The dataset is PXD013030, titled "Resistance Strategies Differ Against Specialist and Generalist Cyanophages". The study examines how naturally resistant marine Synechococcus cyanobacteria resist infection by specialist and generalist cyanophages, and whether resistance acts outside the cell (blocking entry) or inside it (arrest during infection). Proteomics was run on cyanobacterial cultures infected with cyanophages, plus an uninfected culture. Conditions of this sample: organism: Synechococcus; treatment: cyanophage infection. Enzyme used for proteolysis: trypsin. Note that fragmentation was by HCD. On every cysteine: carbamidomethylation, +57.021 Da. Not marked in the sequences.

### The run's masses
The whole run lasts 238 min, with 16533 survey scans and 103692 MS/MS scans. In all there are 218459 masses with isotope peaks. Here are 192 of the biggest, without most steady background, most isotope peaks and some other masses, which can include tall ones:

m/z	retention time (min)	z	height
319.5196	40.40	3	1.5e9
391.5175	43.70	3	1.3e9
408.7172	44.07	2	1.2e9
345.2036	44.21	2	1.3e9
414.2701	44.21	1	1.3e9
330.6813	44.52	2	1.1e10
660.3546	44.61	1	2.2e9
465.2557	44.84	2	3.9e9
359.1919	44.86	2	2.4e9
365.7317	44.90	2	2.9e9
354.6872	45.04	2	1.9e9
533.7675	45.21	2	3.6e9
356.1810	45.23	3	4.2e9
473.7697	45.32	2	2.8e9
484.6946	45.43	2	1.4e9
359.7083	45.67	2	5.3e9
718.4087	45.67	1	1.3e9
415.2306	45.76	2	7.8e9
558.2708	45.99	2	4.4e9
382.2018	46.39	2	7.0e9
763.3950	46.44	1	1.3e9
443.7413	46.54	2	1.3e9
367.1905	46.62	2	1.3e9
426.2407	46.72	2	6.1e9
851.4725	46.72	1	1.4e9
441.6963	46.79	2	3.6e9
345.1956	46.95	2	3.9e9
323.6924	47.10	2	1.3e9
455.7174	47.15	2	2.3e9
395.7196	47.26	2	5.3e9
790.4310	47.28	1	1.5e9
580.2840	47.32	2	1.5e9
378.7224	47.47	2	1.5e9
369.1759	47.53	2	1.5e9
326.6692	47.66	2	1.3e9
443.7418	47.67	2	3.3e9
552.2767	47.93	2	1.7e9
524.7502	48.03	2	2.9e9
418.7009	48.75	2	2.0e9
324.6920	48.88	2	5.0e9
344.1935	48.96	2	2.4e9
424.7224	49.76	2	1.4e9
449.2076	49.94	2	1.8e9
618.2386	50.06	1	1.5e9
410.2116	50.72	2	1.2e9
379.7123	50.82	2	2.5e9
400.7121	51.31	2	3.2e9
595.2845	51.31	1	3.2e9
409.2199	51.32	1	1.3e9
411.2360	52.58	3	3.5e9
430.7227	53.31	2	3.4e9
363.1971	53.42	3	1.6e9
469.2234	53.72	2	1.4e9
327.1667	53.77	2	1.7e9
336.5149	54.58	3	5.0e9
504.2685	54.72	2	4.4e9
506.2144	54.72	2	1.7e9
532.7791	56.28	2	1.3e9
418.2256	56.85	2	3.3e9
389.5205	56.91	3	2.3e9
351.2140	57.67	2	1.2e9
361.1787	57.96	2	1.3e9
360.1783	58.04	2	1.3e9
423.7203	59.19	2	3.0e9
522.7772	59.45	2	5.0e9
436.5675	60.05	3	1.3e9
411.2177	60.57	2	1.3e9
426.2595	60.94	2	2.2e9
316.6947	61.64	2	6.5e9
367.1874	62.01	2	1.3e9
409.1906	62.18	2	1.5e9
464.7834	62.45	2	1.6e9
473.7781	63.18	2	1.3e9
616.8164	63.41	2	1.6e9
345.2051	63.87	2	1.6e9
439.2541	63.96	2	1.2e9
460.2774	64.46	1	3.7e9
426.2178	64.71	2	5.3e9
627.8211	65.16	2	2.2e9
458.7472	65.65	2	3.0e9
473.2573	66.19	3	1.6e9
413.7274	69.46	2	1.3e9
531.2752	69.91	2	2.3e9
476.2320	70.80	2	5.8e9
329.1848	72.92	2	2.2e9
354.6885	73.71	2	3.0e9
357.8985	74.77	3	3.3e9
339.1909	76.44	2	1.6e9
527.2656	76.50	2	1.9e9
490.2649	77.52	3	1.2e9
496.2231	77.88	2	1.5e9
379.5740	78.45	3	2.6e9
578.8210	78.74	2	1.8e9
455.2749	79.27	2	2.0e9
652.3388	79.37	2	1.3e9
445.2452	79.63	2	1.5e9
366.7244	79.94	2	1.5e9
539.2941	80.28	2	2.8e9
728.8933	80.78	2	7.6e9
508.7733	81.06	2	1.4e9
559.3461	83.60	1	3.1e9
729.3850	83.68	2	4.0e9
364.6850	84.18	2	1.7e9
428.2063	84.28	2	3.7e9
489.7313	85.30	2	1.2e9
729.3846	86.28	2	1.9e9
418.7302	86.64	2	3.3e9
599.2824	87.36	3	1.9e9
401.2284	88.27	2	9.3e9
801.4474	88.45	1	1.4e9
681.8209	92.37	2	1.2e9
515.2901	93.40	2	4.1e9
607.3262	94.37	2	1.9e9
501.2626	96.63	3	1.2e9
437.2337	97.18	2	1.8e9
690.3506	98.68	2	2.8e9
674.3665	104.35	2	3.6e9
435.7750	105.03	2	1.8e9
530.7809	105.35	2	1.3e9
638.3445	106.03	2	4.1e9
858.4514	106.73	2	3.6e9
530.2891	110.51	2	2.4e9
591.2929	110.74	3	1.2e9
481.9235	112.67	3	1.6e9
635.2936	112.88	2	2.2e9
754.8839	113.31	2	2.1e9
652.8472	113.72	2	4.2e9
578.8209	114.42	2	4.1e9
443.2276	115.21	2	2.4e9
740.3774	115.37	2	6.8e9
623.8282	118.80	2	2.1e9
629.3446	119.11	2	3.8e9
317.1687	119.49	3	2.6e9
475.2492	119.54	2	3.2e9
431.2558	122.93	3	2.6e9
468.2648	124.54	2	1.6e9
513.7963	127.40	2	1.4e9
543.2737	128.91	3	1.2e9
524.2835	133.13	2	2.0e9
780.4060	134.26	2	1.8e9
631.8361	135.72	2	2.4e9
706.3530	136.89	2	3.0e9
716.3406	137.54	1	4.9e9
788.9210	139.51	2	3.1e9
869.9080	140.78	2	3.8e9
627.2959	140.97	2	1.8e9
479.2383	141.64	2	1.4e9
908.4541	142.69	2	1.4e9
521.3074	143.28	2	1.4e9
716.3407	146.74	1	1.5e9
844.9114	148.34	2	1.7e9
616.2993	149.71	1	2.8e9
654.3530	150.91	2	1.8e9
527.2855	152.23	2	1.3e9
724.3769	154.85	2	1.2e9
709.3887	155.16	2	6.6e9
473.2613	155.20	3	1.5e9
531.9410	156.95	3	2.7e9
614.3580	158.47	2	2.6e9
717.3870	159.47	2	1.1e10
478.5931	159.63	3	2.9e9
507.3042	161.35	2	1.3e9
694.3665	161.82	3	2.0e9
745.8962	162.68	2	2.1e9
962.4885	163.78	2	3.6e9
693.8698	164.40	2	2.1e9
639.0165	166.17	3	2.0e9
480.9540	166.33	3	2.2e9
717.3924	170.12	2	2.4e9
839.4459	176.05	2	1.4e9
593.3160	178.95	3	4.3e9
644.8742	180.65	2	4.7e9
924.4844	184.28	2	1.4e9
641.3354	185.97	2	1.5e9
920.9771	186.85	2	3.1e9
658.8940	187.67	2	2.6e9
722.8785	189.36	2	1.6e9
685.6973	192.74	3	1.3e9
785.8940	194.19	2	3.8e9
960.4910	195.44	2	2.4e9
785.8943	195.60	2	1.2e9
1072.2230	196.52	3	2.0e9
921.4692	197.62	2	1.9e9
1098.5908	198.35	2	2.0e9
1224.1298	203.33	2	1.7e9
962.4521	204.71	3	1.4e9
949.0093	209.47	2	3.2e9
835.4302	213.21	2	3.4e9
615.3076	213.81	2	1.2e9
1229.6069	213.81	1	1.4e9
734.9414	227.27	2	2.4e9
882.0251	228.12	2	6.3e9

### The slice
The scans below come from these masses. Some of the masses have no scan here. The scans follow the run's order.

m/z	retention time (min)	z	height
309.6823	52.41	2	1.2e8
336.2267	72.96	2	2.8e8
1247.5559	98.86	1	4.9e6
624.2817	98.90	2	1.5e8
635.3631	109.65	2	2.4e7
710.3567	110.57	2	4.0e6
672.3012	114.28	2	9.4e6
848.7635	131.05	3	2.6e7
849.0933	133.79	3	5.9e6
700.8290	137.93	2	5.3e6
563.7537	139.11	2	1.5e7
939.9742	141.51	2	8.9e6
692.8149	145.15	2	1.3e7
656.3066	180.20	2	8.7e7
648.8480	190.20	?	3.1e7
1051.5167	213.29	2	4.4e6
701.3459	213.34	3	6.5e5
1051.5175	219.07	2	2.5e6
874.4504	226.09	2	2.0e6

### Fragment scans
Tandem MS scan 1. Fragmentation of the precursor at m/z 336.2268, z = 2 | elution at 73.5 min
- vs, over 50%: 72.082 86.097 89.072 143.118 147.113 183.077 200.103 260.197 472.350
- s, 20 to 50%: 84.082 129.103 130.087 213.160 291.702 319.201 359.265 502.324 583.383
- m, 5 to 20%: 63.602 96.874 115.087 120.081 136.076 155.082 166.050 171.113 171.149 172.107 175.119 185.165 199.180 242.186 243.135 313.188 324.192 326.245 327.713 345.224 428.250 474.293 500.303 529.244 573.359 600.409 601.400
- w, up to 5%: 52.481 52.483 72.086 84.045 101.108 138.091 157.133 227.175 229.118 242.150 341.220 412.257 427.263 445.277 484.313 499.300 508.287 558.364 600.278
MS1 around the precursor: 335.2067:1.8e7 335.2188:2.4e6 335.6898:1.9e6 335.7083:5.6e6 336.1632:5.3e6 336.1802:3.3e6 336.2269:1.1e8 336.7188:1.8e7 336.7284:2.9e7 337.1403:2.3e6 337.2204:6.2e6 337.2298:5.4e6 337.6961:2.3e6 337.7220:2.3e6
Fragment assignments:
147.113	y1
260.197	y2
359.265	y3
600.409	y6
242.150	b3
313.188	b4
412.257	b5
129.103	y1-18
130.087	y1-17
242.186	y2-18
583.383	y6-17
115.087	a2
327.713	p-17^2
341.220	internal-AVAV
72.082	V immonium
84.082	K-17 immonium
86.097	L/I immonium
101.108	K immonium
Interpretation: AAVAVLK
Certainty: 80%
Also possible: AVAAVLK - 10%; ALGVALK - 5%

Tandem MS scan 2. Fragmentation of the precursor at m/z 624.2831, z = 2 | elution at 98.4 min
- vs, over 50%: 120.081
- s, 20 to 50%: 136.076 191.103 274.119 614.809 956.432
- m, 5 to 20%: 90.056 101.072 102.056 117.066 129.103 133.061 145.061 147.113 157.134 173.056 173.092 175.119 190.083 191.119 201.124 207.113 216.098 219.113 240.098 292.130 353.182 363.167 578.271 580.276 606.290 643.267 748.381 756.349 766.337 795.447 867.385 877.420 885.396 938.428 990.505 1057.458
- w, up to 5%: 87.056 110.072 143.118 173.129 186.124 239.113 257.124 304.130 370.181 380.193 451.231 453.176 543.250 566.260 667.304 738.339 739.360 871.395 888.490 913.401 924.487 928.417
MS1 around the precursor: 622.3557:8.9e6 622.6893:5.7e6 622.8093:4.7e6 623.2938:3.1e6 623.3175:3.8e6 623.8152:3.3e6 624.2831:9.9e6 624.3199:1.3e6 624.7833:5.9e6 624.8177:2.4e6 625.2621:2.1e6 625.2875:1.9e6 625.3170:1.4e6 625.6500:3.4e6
Fragment assignments:
90.056	y1
191.103	y2
643.267	y6
756.349	y7
885.396	y8
956.432	y9
145.061	b2
292.130	b3
363.167	b4
871.395	b8
928.417	b9
1057.458	b10
173.092	y2-18
738.339	y7-18
867.385	y8-18
938.428	y9-18
543.250	y10-18^2
274.119	b3-18
117.066	a2
191.119	internal-FA-28
219.113	internal-FA
380.193	internal-ELH
451.231	internal-AELH
453.176	internal-HEGE
102.056	E immonium
110.072	H immonium
120.081	F immonium
Interpretation: GSFAELHEGETA
Certainty: 99%

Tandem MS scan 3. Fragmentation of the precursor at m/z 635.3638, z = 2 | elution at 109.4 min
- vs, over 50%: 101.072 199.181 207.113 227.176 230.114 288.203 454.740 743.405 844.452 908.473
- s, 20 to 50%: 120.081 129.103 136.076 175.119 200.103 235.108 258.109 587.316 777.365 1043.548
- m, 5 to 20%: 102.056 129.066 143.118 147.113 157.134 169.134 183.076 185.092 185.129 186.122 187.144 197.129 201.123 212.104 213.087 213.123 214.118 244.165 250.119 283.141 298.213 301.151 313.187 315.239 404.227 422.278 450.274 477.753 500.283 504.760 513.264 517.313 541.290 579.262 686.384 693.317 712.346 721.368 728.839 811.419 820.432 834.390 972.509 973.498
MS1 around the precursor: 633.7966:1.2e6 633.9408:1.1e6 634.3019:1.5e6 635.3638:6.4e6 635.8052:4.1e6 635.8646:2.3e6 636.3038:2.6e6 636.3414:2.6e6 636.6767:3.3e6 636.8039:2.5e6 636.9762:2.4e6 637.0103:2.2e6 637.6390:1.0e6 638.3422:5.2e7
Fragment assignments:
175.119	y1
288.203	y2
500.283	y4
587.316	y5
686.384	y6
743.405	y7
844.452	y8
972.509	y9
1043.548	y10
227.176	b2
298.213	b3
477.753	y9-18^2
199.181	a2
283.141	internal-AQT-18
301.151	internal-AQT
313.187	internal-LAQ
101.072	Q immonium
Interpretation: ILAQTGVSPDIR
Certainty: 99%

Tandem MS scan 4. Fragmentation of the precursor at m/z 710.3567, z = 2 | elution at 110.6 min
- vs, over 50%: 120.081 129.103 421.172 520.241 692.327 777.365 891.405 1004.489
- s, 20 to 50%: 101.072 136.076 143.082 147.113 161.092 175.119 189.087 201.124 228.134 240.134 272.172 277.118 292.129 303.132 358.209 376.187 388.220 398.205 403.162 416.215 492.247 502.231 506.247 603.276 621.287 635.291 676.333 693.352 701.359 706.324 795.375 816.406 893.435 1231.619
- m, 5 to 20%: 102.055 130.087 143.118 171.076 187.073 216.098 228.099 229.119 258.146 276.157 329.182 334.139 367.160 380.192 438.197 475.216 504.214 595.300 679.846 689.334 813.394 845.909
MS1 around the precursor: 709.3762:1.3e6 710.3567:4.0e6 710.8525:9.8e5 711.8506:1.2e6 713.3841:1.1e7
Fragment assignments:
147.113	y1
276.157	y2
506.247	y4
635.291	y5
706.324	y6
777.365	y7
891.405	y8
1004.489	y9
1231.619	y12
189.087	b2
303.132	b4
416.215	b5
129.103	y1-18
130.087	y1-17
258.146	y2-18
171.076	b2-18
228.099	b3-18
398.205	b5-18
161.092	a2
388.220	a5
216.098	internal-TGG
228.134	internal-GGL
329.182	internal-TGGL
102.055	E immonium
Interpretation: STGGLLNAAETEEK
Certainty: 99%

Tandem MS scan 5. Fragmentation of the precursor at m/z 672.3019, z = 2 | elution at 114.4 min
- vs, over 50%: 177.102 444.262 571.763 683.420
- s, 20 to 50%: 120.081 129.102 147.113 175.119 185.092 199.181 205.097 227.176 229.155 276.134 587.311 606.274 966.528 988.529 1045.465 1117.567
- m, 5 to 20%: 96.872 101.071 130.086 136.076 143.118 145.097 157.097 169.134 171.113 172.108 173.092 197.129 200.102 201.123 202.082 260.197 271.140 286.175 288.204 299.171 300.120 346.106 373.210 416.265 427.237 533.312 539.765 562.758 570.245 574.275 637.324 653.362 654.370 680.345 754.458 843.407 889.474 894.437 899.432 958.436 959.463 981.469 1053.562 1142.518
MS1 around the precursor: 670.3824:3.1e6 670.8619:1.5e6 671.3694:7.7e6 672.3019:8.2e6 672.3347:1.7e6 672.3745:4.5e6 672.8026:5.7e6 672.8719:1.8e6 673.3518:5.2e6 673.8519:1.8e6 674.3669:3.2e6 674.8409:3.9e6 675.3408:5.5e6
Fragment assignments:
147.113	y1
260.197	y2
533.312	y4
680.345	y5
843.407	y6
958.436	y7
1045.465	y8
1142.518	y9
571.763	y9^2
202.082	b3
129.102	y1-18
130.086	y1-17
444.262	y3-18
894.437	y7-64
981.469	y8-64
539.765	y9-64^2
562.758	y9-18^2
606.274	y10-18^2
300.120	internal-PSD
136.076	Y immonium
Interpretation: GGSPSDYM(ox)AW(ox)LK
Certainty: 75%

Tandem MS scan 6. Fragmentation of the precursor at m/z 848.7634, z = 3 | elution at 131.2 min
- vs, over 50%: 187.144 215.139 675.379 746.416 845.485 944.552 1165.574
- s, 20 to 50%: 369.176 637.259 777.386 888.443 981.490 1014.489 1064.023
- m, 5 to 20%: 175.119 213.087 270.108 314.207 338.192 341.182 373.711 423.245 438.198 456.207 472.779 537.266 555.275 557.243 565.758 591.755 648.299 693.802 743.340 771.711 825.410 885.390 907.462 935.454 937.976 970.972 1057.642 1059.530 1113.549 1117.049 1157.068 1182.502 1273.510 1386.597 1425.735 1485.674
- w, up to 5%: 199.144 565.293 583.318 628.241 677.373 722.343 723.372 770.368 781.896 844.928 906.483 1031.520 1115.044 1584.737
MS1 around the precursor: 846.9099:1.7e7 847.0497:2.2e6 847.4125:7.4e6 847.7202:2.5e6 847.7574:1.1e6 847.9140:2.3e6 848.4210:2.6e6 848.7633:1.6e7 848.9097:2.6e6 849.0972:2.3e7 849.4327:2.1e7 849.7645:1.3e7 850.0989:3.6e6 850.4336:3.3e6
Fragment assignments:
175.119	y1
675.379	y6
338.192	y6^2
746.416	y7
373.711	y7^2
845.485	y8
423.245	y8^2
944.552	y9
472.779	y9^2
1057.642	y10
844.928	y15^2
888.443	y16^2
937.976	y17^2
981.490	y18^2
1059.530	y20^2
1117.049	y21^2
1165.574	y22^2
777.386	y22^3
215.139	b2
1157.068	y22-17^2
565.293	b6-18
187.144	a2
199.144	internal-VV
213.087	internal-PD
270.108	internal-PDG
369.176	internal-PDGV
456.207	internal-PDGVS
555.275	internal-PDGVSV
Interpretation: TLPDGVSVSQDNNCIVVAPSTSKR
Certainty: 99%

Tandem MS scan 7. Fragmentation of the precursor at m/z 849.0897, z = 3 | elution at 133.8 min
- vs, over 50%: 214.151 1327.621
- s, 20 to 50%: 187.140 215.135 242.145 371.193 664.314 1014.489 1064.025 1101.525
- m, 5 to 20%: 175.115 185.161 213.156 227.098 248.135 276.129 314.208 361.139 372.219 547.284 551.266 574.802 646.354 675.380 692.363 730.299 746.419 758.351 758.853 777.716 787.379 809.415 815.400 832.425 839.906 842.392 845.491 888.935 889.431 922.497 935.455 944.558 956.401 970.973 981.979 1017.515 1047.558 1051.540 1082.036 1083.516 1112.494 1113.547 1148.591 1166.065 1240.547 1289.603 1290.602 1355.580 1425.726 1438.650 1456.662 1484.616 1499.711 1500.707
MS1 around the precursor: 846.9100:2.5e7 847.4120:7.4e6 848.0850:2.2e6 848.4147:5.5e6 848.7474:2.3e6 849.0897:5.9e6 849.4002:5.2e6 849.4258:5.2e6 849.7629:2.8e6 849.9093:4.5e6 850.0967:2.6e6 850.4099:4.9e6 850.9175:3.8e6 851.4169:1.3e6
Fragment assignments:
675.380	y6
746.419	y7
845.491	y8
944.558	y9
888.935	y16^2
981.979	y18^2
1166.065	y22^2
777.716	y22^3
215.135	b2
889.431	y16^2 isotope
Interpretation: TLPDGVSVSQDN(deam)NCIVVAPSTSKR
Certainty: 45%
Also possible: TLPDGVSVSQDNN(deam)CIVVAPSTSKR - 35%; TLPDGVSVSQ(deam)DNNCIVVAPSTSKR - 5%

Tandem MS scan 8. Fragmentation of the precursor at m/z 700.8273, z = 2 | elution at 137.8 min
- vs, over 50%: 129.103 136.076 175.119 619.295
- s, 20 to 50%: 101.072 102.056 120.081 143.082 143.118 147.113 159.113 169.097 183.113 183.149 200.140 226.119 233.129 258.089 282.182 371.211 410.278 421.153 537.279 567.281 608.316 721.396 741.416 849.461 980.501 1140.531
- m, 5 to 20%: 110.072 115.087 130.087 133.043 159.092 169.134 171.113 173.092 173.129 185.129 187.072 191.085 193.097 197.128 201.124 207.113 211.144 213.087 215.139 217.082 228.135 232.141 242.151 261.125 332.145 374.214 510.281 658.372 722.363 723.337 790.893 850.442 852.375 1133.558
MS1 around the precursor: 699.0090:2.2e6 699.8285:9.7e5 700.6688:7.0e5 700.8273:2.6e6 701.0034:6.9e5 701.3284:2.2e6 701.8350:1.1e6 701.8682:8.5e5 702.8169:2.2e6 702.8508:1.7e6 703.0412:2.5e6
Fragment assignments:
175.119	y1
232.141	y2
374.214	y4
537.279	y5
608.316	y6
721.396	y7
849.461	y8
980.501	y9
1140.531	y10
619.295	y11^2
261.125	b2
421.153	b3
233.129	a2
101.072	Q immonium
133.043	C(cam) immonium
136.076	Y immonium
Interpretation: YPCMQLAYAAGR
Certainty: 99%

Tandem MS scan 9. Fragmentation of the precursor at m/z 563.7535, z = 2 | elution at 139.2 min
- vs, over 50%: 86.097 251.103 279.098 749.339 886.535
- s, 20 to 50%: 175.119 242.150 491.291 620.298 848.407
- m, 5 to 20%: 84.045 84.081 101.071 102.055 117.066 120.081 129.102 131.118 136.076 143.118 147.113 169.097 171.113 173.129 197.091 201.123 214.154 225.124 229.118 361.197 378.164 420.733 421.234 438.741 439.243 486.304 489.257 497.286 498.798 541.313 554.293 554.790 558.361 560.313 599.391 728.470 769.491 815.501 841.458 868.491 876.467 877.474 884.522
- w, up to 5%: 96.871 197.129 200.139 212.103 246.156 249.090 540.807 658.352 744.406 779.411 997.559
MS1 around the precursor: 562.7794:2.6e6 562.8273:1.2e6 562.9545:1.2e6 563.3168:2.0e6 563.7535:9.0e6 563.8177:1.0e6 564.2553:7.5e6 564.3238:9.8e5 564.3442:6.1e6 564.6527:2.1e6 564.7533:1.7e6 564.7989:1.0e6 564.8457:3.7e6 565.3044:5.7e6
Fragment assignments:
175.119	y1
361.197	y2
489.257	y3
620.298	y4
749.339	y5
848.407	y6
279.098	b2
378.164	b3
251.103	a2
84.045	E-18 immonium
101.071	Q immonium
102.055	E immonium
136.076	Y immonium
Interpretation: DYVEMQWR
Certainty: 99%
Likely co-fragmented peptide: LQASGLVQALK, 2+, precursor 564.34. Ions: y1 147.113, b2 242.150, y5 558.361, y7 728.470, y8 815.501, b9 868.491, y9 886.535

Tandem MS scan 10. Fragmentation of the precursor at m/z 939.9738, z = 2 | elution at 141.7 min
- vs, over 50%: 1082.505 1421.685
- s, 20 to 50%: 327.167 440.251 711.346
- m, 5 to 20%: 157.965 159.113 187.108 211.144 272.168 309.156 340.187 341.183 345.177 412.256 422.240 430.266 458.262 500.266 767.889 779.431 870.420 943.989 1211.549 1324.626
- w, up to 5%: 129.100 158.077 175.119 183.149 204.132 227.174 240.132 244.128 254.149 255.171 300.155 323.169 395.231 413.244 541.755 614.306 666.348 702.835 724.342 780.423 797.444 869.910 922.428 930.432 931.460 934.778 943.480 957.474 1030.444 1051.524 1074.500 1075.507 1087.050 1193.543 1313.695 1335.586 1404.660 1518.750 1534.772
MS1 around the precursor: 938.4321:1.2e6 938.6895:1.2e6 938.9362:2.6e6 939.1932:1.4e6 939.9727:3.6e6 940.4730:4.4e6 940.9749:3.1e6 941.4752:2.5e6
Fragment assignments:
175.119	y1
500.266	y4
614.306	y5
870.420	y7
1082.505	y9
541.755	y9^2
1211.549	y10
1324.626	y11
1421.685	y12
711.346	y12^2
1534.772	y13
767.889	y13^2
187.108	b2
244.128	b3
345.177	b4
458.262	b5
797.444	b8
1193.543	y10-18
1404.660	y12-17
702.835	y12-17^2
327.167	b4-18
440.251	b5-18
779.431	b8-18
159.113	a2
430.266	a5
931.460	p-17^2
183.149	internal-LP-28
211.144	internal-LP
340.187	internal-PLE
Interpretation: SVGTLPLEPDQQNPMPR
Certainty: 99%

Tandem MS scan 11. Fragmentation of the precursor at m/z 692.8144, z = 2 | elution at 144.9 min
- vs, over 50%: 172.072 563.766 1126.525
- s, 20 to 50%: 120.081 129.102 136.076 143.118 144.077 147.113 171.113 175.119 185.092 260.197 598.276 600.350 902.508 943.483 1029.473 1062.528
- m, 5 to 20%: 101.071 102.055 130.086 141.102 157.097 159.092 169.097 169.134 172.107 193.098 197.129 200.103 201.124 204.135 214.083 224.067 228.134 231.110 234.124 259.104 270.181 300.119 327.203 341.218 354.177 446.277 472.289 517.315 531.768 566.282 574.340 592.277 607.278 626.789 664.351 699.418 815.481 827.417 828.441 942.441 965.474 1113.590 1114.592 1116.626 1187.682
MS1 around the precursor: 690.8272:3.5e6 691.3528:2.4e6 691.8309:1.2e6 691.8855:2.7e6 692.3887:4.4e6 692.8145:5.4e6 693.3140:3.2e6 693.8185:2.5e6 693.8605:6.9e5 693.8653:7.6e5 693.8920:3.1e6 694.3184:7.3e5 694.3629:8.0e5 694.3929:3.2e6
Fragment assignments: none made
Interpretation: none found

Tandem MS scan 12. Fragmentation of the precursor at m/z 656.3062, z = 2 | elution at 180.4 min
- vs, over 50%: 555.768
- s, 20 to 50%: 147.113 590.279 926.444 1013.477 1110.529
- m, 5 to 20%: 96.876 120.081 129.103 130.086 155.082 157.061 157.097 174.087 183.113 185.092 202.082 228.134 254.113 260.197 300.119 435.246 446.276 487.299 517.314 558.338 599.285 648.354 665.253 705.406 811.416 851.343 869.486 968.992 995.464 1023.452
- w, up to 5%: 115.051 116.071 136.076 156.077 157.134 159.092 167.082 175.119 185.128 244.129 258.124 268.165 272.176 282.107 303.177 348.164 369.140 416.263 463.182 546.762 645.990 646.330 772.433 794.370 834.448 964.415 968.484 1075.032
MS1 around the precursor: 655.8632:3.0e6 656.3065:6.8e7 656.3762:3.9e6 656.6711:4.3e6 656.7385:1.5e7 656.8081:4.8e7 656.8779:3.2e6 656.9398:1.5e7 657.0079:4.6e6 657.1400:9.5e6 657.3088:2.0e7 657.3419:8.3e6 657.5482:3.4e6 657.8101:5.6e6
Fragment assignments:
147.113	y1
260.197	y2
446.276	y3
517.314	y4
648.354	y5
811.416	y6
926.444	y7
1013.477	y8
1110.529	y9
555.768	y9^2
599.285	y10^2
115.051	b2
202.082	b3
129.103	y1-18
130.086	y1-17
995.464	y8-18
546.762	y9-18^2
590.279	y10-18^2
174.087	a3
157.097	internal-SP-28
167.082	internal-SP-18
185.092	internal-SP
258.124	internal-AW
282.107	internal-PSD-18
300.119	internal-PSD
463.182	internal-PSDY
136.076	Y immonium
159.092	W immonium
Interpretation: GGSPSDYMAWLK
Certainty: 99%

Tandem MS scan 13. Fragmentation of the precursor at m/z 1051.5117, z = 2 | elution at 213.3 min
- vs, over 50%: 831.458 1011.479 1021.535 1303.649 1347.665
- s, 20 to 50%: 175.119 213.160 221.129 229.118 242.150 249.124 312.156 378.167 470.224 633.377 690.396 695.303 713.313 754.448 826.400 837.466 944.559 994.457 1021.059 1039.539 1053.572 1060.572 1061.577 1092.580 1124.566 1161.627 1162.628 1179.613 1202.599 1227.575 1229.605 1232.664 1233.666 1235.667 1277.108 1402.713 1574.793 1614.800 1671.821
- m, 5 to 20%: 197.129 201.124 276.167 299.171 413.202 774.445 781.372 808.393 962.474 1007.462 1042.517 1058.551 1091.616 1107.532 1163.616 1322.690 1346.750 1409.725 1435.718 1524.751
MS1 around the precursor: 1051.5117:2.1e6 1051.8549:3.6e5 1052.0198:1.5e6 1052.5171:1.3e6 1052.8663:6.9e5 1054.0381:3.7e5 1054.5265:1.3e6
Fragment assignments:
175.119	y1
276.167	y2
633.377	y5
690.396	y6
837.466	y7
1039.539	y8
1202.599	y9
1303.649	y10
1402.713	y11
1614.800	y13
1671.821	y14
229.118	b2
1021.535	y8-18
312.156	b3-18
413.202	b4-18
470.224	b5-18
781.372	b8-18
201.124	a2
1042.517	p-18^2
Interpretation: VETTGPDVTYW(ox)FGPFLTR
Certainty: 90%

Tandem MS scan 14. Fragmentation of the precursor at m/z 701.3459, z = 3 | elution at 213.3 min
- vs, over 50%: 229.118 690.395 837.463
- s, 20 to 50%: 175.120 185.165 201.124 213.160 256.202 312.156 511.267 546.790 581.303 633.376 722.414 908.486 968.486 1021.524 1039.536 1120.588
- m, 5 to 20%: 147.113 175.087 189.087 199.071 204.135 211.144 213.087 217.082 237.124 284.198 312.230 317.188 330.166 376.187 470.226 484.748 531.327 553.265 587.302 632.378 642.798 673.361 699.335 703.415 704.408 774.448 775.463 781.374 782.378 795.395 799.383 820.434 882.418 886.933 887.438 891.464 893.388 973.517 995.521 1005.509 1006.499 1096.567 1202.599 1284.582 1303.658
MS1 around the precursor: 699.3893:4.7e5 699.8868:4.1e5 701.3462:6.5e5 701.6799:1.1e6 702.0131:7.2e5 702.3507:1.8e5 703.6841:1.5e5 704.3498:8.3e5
Same neutral mass as scan 13, in a different charge state and at about the same time. The peaks in common include that scan's b2, y1, y5, y6, y7, y8, y9 and y10.
Fragment assignments:
175.120	y1
633.376	y5
317.188	y5^2
690.395	y6
837.463	y7
1039.536	y8
1202.599	y9
1303.658	y10
886.933	y15^2
229.118	b2
330.166	b3
799.383	b8
673.361	y6-17
820.434	y7-17
1021.524	y8-18
511.267	y8-18^2
312.156	b3-18
470.226	b5-18
781.374	b8-18
882.418	b9-18
201.124	a2
213.087	internal-PD
887.438	y15^2 isotope
Interpretation: VETTGPDVTYW(ox)FGPFLTR
Certainty: 90%

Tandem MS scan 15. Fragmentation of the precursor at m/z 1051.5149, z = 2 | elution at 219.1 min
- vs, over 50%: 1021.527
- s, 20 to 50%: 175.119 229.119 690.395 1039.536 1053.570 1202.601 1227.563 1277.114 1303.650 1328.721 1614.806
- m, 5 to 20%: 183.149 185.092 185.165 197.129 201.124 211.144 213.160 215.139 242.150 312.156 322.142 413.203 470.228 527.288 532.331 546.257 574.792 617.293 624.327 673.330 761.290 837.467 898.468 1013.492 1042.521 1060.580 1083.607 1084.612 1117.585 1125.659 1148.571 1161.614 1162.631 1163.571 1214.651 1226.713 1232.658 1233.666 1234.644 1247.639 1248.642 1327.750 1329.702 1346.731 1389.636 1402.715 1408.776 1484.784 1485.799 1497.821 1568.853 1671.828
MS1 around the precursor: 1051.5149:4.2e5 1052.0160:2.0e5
The same neutral mass as scan 14, at another charge, but 6 min later. The peaks in common include scan 14's b2, y1, y6, y7, y8, y9 and y10.
Fragment assignments:
175.119	y1
690.395	y6
837.467	y7
1039.536	y8
1202.601	y9
1303.650	y10
1402.715	y11
1614.806	y13
1671.828	y14
229.119	b2
1021.527	y8-18
312.156	b3-18
413.203	b4-18
470.228	b5-18
201.124	a2
1042.521	p-18^2
Interpretation: VETTGPDVTYW(ox)FGPFLTR
Certainty: 90%

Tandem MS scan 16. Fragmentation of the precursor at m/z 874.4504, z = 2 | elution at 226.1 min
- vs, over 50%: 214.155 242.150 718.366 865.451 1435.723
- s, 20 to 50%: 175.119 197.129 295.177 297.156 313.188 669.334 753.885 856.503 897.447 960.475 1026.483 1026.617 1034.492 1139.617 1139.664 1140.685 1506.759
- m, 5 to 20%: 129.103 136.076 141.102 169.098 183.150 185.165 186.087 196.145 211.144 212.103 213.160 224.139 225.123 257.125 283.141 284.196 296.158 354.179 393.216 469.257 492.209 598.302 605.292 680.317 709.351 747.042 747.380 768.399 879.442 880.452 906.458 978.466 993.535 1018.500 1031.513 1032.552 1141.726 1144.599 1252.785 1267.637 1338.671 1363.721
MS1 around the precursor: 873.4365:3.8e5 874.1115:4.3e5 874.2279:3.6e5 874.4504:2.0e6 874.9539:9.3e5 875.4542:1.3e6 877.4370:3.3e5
Fragment assignments:
175.119	y1
469.257	y3
598.302	y4
669.334	y5
768.399	y6
897.447	y7
1026.483	y8
1267.637	y10
1338.671	y11
1435.723	y12
718.366	y12^2
1506.759	y13
753.885	y13^2
242.150	b2
313.188	b3
879.442	y7-18
224.139	b2-18
225.123	b2-17
295.177	b3-18
296.158	b3-17
393.216	b4-17
214.155	a2
865.451	p-18^2
141.102	internal-AP-28
169.098	internal-AP
297.156	internal-PAQ
Interpretation: QIAPAQLEEVAEFFR
Certainty: 90%

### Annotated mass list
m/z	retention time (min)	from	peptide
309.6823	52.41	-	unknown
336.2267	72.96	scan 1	AAVAVLK (uncertain)
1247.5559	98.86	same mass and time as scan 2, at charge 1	GSFAELHEGETA
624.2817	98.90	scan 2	GSFAELHEGETA
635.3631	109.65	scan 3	ILAQTGVSPDIR
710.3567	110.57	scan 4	STGGLLNAAETEEK
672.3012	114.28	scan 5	GGSPSDYM(ox)AW(ox)LK (uncertain)
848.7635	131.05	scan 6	TLPDGVSVSQDNNCIVVAPSTSKR
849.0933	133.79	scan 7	TLPDGVSVSQDN(deam)NCIVVAPSTSKR (site uncertain)
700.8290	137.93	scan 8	YPCMQLAYAAGR
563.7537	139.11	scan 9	DYVEMQWR
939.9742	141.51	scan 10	SVGTLPLEPDQQNPMPR
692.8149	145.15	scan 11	unknown
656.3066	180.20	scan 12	GGSPSDYMAWLK
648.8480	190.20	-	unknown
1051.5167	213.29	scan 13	VETTGPDVTYW(ox)FGPFLTR
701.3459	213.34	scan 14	VETTGPDVTYW(ox)FGPFLTR
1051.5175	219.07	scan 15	VETTGPDVTYW(ox)FGPFLTR
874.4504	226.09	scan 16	QIAPAQLEEVAEFFR